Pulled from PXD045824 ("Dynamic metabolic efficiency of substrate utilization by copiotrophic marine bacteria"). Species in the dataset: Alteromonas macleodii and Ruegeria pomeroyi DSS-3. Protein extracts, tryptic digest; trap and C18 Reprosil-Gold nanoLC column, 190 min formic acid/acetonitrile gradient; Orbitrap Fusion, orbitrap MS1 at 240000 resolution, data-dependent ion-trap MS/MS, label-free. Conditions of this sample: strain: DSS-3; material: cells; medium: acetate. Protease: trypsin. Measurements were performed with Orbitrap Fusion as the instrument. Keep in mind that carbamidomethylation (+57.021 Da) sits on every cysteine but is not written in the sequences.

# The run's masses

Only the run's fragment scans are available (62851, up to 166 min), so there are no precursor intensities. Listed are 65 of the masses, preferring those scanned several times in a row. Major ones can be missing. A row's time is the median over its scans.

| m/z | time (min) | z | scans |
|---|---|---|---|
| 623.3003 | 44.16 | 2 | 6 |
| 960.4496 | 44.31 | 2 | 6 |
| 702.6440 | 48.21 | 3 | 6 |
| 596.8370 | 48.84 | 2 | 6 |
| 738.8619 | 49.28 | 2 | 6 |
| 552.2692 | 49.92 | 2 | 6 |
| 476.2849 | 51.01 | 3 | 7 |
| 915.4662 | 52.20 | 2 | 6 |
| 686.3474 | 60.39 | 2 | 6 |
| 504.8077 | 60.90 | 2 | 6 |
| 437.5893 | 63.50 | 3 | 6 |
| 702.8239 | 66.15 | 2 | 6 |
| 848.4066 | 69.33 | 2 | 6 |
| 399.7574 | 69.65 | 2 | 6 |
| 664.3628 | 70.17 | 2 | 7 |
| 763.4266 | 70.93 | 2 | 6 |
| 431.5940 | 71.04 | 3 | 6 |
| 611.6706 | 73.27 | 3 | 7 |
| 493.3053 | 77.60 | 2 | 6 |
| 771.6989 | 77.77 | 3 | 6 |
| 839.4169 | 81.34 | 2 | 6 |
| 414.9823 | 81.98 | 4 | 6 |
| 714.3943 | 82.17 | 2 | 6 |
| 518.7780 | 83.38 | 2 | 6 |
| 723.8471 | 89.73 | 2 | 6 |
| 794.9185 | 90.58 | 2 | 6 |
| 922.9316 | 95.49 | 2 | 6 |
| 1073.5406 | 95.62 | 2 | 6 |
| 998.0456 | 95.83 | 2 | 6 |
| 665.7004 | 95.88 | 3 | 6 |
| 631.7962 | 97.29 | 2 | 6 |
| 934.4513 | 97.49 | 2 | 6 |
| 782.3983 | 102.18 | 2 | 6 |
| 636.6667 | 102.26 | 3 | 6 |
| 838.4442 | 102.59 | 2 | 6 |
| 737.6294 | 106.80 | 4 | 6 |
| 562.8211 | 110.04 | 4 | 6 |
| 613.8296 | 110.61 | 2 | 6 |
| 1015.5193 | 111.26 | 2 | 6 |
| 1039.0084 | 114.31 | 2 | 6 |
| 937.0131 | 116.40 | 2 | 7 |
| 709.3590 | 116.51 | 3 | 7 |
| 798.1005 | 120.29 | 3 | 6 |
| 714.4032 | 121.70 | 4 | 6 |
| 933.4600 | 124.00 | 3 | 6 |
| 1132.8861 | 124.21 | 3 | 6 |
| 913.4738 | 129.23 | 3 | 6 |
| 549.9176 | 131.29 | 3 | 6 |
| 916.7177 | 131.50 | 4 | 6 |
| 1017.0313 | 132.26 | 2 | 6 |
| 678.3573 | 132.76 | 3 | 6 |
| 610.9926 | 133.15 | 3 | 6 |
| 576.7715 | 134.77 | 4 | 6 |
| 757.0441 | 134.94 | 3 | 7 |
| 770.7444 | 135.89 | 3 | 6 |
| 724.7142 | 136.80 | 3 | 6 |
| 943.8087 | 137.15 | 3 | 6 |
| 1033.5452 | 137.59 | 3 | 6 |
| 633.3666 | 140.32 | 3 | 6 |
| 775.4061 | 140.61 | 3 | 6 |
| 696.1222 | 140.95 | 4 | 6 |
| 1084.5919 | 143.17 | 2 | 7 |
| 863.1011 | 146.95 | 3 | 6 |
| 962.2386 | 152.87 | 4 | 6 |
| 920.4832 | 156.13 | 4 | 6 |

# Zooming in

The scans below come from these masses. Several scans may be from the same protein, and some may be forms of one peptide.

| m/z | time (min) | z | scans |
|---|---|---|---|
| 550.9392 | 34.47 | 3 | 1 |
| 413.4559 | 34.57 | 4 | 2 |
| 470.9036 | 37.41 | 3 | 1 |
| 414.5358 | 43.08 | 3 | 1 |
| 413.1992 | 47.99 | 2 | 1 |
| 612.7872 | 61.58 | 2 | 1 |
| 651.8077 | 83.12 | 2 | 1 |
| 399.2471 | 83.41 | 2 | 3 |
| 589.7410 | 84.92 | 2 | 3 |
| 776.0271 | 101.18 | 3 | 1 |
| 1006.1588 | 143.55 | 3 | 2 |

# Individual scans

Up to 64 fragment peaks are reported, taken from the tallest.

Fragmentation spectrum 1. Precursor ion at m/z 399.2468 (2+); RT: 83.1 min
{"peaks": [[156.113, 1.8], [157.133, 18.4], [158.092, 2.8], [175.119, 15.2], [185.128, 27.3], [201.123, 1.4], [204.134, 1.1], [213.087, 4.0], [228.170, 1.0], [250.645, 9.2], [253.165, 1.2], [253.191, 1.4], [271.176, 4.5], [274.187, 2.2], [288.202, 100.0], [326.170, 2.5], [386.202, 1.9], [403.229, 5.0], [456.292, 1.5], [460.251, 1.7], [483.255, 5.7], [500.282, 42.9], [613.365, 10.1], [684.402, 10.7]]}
Peak labels: {"a2": 157.133, "y1-17": 158.092, "y1": 175.119, "b2": 185.128, "internal PD": 213.087, "y4^2+": 250.645, "y2-17": 271.176, "y2": 288.202, "internal IPD": 326.170, "y3-17": 386.202, "y3": 403.229, "y4-17": 483.255, "y4": 500.282, "y5": 613.365, "y6": 684.402}
Match: LAIPDLR
Confidence in the match: very high
Next best: none in contention

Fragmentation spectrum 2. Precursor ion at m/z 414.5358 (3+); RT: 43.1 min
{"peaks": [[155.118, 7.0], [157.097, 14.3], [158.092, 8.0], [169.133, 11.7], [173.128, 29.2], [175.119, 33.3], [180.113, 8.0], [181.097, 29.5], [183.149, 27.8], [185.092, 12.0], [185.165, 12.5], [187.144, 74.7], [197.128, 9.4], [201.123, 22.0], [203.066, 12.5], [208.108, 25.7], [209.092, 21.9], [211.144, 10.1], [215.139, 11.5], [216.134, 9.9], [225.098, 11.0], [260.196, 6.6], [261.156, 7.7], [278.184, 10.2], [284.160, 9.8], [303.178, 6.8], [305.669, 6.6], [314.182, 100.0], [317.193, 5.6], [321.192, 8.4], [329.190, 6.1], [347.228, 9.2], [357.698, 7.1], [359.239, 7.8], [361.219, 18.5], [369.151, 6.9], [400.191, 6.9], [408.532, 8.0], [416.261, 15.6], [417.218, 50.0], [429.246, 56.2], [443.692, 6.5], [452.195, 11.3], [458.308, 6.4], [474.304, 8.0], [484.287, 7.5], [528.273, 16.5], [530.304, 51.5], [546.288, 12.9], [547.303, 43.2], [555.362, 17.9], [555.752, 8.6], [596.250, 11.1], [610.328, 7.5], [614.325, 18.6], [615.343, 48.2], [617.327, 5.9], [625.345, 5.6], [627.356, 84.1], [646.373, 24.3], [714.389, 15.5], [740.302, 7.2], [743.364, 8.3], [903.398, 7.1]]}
Peak labels: {"b2-18": 208.108, "b2-17": 209.092, "y2": 260.196, "y6-18^2+": 305.669, "b3-18": 321.192, "y3": 347.228, "prec-18^3+": 408.532, "y8-17^2+": 443.692, "y4": 484.287, "b10^2+": 555.752, "b5-18": 596.250, "y6-18": 610.328, "b7-18": 740.302, "y7": 743.364, "y8": 903.398}
Match: QPLCDGSHSKL
Confidence in the match: high
Next best: none in contention

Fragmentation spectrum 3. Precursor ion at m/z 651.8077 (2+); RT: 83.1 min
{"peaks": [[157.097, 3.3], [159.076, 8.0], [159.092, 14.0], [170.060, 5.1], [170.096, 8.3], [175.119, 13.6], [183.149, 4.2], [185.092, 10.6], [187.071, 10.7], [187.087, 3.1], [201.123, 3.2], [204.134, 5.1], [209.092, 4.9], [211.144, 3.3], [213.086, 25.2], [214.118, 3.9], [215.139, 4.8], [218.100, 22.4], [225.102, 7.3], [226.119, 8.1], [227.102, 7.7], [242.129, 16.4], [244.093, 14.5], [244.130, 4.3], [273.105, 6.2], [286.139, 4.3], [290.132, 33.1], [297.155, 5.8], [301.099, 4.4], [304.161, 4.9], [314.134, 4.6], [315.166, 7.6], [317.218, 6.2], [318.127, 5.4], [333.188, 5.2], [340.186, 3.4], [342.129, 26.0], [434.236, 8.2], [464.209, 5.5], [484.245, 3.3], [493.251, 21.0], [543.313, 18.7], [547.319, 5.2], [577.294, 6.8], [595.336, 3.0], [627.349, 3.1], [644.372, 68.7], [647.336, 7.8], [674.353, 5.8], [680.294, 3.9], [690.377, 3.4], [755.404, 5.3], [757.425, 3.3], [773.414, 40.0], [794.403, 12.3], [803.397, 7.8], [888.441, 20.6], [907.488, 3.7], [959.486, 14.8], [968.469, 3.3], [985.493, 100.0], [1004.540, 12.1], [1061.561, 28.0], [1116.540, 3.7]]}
Peak labels: {"internal AS": 159.076, "Imm-W": 159.092, "y1": 175.119, "internal PL-28": 183.149, "internal PD-28": 185.092, "internal EP-18": 209.092, "internal PL": 211.144, "internal PD": 213.086, "internal LT": 215.139, "internal EP": 227.102, "a2": 290.132, "b2": 318.127, "y3": 333.188, "internal EPL": 340.186, "internal PDE": 342.129, "y4": 434.236, "y9-18^2+": 484.245, "y9^2+": 493.251, "y5": 547.319, "y6-17": 627.349, "y6": 644.372, "y7-18": 755.404, "y7": 773.414, "y8": 888.441, "y9-17": 968.469, "y9": 985.493, "y10": 1116.540}
Match: WMPDEPLTASR
Confidence in the match: very high
Next best: none in contention
Looks chimeric with: GEGVGVEMPELGK (2+, m/z 651.32): b2 187.071, y2 204.134, b3 244.093, y3 317.218, y5 543.313, y6 674.353, y7 803.397, y9 959.486

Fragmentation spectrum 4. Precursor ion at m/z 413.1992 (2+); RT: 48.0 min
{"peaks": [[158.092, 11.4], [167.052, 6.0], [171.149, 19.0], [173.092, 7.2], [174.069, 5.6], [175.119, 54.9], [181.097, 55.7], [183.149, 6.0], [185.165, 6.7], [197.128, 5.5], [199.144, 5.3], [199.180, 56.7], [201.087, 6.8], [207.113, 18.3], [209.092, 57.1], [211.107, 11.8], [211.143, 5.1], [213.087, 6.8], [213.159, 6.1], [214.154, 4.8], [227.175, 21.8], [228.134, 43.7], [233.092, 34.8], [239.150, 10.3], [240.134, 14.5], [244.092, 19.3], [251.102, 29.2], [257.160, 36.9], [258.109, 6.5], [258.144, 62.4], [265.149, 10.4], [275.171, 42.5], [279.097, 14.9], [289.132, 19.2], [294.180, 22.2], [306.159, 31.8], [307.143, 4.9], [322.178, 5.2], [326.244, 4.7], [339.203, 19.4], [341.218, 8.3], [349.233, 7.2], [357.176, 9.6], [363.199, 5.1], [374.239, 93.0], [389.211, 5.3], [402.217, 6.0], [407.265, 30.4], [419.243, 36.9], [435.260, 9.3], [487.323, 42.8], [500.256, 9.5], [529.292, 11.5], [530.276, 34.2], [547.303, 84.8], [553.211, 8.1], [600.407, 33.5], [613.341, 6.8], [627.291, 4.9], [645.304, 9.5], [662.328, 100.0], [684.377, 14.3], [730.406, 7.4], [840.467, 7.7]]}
Peak labels: nothing assigned
Match: no peptide assigned
A peptide near this m/z would explain some peaks: VVAEGVALHTSR (3+, m/z 413.57): y1 175.119, b2 199.144, y3 363.199, y4 500.256, y5 613.341, y6 684.377, y8 840.467

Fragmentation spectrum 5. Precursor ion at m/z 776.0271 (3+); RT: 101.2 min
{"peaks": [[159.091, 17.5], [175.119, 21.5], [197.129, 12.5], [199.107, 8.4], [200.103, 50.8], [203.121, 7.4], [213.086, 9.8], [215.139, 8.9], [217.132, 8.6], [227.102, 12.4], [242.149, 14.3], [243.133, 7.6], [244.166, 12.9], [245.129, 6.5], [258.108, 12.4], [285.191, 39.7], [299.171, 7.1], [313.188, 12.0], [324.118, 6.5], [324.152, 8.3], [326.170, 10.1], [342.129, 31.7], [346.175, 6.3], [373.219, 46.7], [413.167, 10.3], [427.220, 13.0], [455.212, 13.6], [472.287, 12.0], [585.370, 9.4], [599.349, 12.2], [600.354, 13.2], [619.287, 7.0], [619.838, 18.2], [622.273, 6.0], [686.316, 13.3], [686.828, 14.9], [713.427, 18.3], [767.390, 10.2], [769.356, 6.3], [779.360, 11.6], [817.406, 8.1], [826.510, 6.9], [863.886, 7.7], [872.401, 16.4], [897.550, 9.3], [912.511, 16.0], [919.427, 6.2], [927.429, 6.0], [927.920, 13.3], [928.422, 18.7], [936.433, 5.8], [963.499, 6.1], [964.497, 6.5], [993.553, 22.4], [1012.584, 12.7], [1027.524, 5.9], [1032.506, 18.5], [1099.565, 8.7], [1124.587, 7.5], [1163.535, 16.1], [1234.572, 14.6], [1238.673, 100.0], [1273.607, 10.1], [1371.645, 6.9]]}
Peak labels: nothing assigned
Match: none found
A peptide near this m/z would explain some peaks: AAGLPEDAIQLVPTR (2+, m/z 775.93): y1 175.119, b3 200.103, b4 313.188, y3 373.219, y4 472.287, y5 585.370, y6 713.427, y7 826.510, y8 897.550, y9 1012.584, y11 1238.673

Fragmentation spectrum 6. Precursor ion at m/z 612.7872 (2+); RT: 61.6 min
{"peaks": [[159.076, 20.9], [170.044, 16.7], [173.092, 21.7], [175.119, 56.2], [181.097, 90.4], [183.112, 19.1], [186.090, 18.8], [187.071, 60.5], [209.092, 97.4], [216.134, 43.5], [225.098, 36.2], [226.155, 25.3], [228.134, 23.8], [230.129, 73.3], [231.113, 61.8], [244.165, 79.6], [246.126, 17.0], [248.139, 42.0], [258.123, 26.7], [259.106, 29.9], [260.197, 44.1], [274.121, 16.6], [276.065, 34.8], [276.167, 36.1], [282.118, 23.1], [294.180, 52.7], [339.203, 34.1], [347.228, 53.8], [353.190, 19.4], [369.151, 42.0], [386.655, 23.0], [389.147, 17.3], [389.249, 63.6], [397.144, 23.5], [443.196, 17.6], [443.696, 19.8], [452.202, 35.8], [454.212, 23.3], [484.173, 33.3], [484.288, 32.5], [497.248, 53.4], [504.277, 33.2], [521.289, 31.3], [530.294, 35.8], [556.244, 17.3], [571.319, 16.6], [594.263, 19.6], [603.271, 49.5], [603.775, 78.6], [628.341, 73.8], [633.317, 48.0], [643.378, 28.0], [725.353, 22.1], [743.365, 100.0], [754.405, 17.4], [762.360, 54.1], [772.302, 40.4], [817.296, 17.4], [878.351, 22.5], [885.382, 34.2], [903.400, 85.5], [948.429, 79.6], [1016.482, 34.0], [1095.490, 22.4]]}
Compared with scan 2, this peptide measures about 17.03 Da lighter. Shared peaks include that scan's y2, y3, y4, y7 and y8.
Peak labels: {"a2": 181.097, "b2": 209.092, "y2": 260.197, "internal GSH": 282.118, "a3": 294.180, "y3": 347.228, "internal HSK": 353.190, "internal GSHS": 369.151, "internal LCD": 389.147, "internal DGSH": 397.144, "y8-18^2+": 443.196, "y8-18^2+ iso1": 443.696, "y8^2+": 452.202, "y4": 484.288, "y5": 571.319, "prec-18^2+": 603.775, "y6": 628.341, "y7-18": 725.353, "y7": 743.365, "b8": 878.351, "y8-18": 885.382, "y8": 903.400, "y9": 1016.482}
Match: (pyro)-QPLCDGSHSKL
Confidence in the match: very high
Next best: none in contention
Looks chimeric with: QFGEEEDLTR (2+, m/z 612.28): y1 175.119, y2 276.167, y3 389.249, y4 504.277, y5 633.317, y6 762.360, y8 948.429, y9 1095.490

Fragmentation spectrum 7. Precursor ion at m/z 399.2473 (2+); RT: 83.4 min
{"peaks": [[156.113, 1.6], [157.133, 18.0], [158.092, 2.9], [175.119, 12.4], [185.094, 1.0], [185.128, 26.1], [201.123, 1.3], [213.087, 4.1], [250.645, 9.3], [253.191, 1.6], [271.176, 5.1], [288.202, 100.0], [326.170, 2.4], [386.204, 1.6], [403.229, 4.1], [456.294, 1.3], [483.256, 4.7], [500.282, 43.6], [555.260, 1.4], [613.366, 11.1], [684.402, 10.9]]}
Same precursor as scan 1 and at about the same time. Shared peaks include that scan's b2, y1, y2, y3, y4, y4^2+, y5 and y6.
Peak labels: {"a2": 157.133, "y1-17": 158.092, "y1": 175.119, "b2": 185.128, "internal PD": 213.087, "y4^2+": 250.645, "y2-17": 271.176, "y2": 288.202, "internal IPD": 326.170, "y3-17": 386.204, "y3": 403.229, "y4-17": 483.256, "y4": 500.282, "y5": 613.366, "y6": 684.402}
Match: LAIPDLR
Confidence in the match: very high
Next best: none in contention

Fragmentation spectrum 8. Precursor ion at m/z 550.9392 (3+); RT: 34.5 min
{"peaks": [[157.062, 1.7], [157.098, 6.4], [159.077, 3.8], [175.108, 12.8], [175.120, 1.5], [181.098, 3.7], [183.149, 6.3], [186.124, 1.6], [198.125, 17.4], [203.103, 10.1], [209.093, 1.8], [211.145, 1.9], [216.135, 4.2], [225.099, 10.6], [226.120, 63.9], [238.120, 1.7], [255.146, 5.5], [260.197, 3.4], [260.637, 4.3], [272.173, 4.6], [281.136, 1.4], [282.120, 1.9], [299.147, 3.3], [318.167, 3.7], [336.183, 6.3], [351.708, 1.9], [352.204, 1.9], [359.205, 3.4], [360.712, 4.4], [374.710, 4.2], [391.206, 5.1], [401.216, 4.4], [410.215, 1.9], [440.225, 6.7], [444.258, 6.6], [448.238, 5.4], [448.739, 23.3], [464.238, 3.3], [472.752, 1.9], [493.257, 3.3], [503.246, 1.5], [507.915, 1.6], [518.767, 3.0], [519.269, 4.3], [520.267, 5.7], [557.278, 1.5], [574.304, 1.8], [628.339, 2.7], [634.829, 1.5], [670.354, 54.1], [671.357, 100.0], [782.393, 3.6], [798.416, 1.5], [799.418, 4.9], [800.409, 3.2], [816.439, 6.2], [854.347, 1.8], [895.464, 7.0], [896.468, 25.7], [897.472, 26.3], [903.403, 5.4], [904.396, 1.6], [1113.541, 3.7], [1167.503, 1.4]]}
Against scan 6, the neutral mass is about 426.24 Da heavier. Recurring here: that scan's y2, y6 and y8.
Peak labels: {"b2": 225.099, "y2": 260.197, "b5-18^2+": 260.637, "b3": 282.120, "b6^2+": 318.167, "b7^2+": 374.710, "b4": 410.215, "b5-18": 520.267, "y10^2+": 557.278, "y6": 628.339, "y8": 903.403, "y10": 1113.541}
Match: HSGKQPLCDGSHSKL
Confidence in the match: high
Next best: none in contention

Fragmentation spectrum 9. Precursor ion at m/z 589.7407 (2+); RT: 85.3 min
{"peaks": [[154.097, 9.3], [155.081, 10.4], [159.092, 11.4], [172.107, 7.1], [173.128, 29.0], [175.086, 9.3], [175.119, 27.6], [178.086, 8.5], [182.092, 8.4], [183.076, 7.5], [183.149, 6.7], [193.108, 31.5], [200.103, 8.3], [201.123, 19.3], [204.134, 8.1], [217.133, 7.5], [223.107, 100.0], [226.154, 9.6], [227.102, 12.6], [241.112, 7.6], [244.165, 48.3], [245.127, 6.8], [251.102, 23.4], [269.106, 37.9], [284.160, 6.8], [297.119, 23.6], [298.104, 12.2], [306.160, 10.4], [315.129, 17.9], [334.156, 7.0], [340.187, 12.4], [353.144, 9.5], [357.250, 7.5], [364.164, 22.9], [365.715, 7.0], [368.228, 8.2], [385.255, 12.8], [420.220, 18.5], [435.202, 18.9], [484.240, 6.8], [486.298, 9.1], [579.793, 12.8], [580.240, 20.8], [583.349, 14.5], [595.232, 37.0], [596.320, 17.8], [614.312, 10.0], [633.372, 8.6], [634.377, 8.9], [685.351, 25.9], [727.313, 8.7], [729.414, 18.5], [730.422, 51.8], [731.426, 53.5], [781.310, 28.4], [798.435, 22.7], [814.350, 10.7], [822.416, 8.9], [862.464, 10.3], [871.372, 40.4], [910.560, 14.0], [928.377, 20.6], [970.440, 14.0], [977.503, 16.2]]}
Peak labels: {"Imm-W": 159.092, "y2": 204.134, "a2": 223.107, "b2": 251.102, "y3": 364.164, "y4": 435.202, "y5": 595.232, "y6": 781.310, "y7": 928.377}
Match: SYFWCACGK
Confidence in the match: very high
Next best: none in contention
Looks chimeric with: HMTILPELPK (2+, m/z 589.83): y2 244.165, b2 269.106, y3 357.250, b5 596.320, b7 822.416, y8 910.560

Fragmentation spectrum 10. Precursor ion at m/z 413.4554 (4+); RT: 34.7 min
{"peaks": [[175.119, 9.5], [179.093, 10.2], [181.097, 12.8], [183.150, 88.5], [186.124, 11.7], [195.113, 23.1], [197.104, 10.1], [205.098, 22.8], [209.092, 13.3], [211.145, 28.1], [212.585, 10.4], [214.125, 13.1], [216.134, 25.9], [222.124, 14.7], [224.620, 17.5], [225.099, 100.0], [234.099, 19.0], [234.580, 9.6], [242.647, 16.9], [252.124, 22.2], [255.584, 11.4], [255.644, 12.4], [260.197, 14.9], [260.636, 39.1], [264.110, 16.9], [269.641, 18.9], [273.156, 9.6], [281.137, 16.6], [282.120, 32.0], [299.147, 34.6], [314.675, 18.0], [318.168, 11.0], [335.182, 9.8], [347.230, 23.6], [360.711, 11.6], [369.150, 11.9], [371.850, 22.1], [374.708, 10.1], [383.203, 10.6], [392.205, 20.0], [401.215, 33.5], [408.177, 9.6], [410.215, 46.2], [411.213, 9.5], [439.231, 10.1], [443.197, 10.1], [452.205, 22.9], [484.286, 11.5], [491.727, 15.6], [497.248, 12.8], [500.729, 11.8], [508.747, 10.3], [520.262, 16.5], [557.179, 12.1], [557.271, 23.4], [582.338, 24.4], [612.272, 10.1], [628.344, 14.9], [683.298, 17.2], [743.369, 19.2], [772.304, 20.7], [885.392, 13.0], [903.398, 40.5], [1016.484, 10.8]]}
Same neutral mass as scan 8, in a different charge state and at about the same time. Shared peaks include scan 8's b3, b4, b6^2+, b7^2+, y2, y6, y8 and y10^2+.
Peak labels: {"internal PL-28": 183.150, "internal GK": 186.124, "a2": 197.104, "internal PL": 211.145, "internal SK": 216.134, "b2": 225.099, "y4^2+": 242.647, "y2": 260.197, "b5-18^2+": 260.636, "b3-18": 264.110, "b5^2+": 269.641, "internal SGK": 273.156, "b3": 282.120, "y6^2+": 314.675, "b6^2+": 318.168, "y3": 347.230, "internal GSHS": 369.150, "y10^3+": 371.850, "b7^2+": 374.708, "b4-18": 392.205, "internal SGKQ": 401.215, "b4": 410.215, "y8-18^2+": 443.197, "y8^2+": 452.205, "y4": 484.286, "y9^2+": 508.747, "b5-18": 520.262, "y10^2+": 557.271, "y6": 628.344, "y7": 743.369, "y8-18": 885.392, "y8": 903.398, "y9": 1016.484}
Match: HSGKQPLCDGSHSKL
Confidence in the match: very high
Next best: none in contention

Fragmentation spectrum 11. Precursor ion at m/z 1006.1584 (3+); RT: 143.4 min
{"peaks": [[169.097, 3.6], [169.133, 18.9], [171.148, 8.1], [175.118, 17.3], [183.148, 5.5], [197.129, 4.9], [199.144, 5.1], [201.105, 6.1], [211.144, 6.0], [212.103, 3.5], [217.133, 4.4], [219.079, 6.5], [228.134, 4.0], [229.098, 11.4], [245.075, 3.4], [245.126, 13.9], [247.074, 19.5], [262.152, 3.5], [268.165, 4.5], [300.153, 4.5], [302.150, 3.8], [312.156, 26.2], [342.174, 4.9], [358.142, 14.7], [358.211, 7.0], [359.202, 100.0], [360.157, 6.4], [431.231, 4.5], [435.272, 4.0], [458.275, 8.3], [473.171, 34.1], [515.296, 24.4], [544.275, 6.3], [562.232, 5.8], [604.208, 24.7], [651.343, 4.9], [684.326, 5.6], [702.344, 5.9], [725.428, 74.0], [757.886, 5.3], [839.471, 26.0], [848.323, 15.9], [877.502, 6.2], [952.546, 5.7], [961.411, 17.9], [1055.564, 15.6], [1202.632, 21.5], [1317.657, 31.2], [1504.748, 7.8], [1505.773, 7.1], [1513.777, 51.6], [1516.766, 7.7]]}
Peak labels: nothing assigned
Match: unidentified

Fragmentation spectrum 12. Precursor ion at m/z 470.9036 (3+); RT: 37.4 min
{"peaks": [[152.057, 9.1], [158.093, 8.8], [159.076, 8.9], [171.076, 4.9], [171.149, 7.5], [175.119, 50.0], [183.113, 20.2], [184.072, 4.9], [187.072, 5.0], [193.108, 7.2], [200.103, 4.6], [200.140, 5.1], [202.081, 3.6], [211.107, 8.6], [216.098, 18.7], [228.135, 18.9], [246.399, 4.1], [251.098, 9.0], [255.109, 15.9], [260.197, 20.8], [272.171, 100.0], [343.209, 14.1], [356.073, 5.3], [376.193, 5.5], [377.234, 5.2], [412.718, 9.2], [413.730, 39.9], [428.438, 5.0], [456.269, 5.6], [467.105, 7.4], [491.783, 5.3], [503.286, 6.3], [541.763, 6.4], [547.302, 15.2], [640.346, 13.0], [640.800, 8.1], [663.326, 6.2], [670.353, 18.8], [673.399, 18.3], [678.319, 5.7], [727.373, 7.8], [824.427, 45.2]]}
Peak labels: {"a2": 200.140, "b2-17": 211.107, "b2": 228.135, "y2": 260.197, "y7^2+": 412.718, "y4": 503.286, "y10^2+": 541.763, "y5": 640.346, "y12-17^2+": 640.800, "internal PSHNEL": 678.319, "y6": 727.373, "y7": 824.427}
Match: LNTGSNPSHNELK
Confidence in the match: very high
Next best: none in contention

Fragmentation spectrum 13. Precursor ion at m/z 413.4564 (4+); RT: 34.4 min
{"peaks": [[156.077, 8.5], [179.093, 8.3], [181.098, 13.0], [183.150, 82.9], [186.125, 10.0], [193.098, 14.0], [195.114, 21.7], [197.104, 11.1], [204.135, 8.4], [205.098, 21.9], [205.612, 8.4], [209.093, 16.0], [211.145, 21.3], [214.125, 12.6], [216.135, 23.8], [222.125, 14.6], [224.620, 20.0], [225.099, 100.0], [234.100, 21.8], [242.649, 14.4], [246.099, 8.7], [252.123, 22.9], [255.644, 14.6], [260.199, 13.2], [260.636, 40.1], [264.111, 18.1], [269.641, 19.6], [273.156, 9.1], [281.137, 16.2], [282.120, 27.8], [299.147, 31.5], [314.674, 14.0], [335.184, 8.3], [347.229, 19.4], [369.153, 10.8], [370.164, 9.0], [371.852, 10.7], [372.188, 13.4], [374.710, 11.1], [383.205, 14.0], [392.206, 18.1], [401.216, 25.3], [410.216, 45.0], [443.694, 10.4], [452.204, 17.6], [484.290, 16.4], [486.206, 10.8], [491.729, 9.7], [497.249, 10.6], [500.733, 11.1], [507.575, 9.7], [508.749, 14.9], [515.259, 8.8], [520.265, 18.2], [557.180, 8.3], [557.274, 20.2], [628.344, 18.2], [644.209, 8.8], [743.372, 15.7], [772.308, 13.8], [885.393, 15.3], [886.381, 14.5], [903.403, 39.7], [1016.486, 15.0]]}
The same neutral mass as scan 8, at another charge and at about the same time. Recurring here: that scan's b2, b3, b4, b7^2+, y2, y6, y8 and y10^2+.
Peak labels: {"internal PL-28": 183.150, "internal GK": 186.125, "a2": 197.104, "b4^2+": 205.612, "internal PL": 211.145, "internal SK": 216.135, "b2": 225.099, "y4^2+": 242.649, "y2": 260.199, "b5-18^2+": 260.636, "b3-18": 264.111, "b5^2+": 269.641, "internal SGK": 273.156, "b3": 282.120, "y6^2+": 314.674, "y3": 347.229, "internal GSHS": 369.153, "y10^3+": 371.852, "y7^2+": 372.188, "b7^2+": 374.710, "b4-18": 392.206, "internal SGKQ": 401.216, "b4": 410.216, "y8-17^2+": 443.694, "y8^2+": 452.204, "y4": 484.290, "internal PLCD": 486.206, "y9^2+": 508.749, "b5-18": 520.265, "y10^2+": 557.274, "y6": 628.344, "y7": 743.372, "y8-18": 885.393, "y8-17": 886.381, "y8": 903.403, "y9": 1016.486}
Match: HSGKQPLCDGSHSKL
Confidence in the match: very high
Next best: none in contention

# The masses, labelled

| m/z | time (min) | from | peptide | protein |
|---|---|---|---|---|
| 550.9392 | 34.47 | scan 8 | HSGKQPLCDGSHSKL | Iron-binding zinc finger CDGSH type domain-containing protein (Q5LUV9) |
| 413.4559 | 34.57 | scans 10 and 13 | HSGKQPLCDGSHSKL | Iron-binding zinc finger CDGSH type domain-containing protein (Q5LUV9) |
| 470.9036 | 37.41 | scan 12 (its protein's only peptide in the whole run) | LNTGSNPSHNELK | TadE-like domain-containing protein (Q5LSM6) (rests on one peptide) |
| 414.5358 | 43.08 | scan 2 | QPLCDGSHSKL | Iron-binding zinc finger CDGSH type domain-containing protein (Q5LUV9) |
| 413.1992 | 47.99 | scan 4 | unknown | - |
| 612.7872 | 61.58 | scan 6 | (pyro)-QPLCDGSHSKL | Iron-binding zinc finger CDGSH type domain-containing protein (Q5LUV9) |
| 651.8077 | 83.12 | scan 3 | WMPDEPLTASR | Sulfate transporter family protein (Q5LNZ4) |
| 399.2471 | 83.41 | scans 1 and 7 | LAIPDLR | Sulfate transporter family protein (Q5LNZ4) |
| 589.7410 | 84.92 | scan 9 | SYFWCACGK | Iron-binding zinc finger CDGSH type domain-containing protein (Q5LUV9) |
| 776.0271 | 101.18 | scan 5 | unknown | - |
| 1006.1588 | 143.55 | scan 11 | unknown | - |

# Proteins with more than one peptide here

- Scans 1, 3 and 7: 2 peptides of Sulfate transporter family protein (SPO3058, Q5LNZ4). These scans cover residues 13-30 of its 544 residues.
- Scans 2, 6, 8, 9, 10 and 13: 3 peptides of Iron-binding zinc finger CDGSH type domain-containing protein (SPO0943, Q5LUV9). These scans cover residues 22-30 and 66-80 of its 80 residues.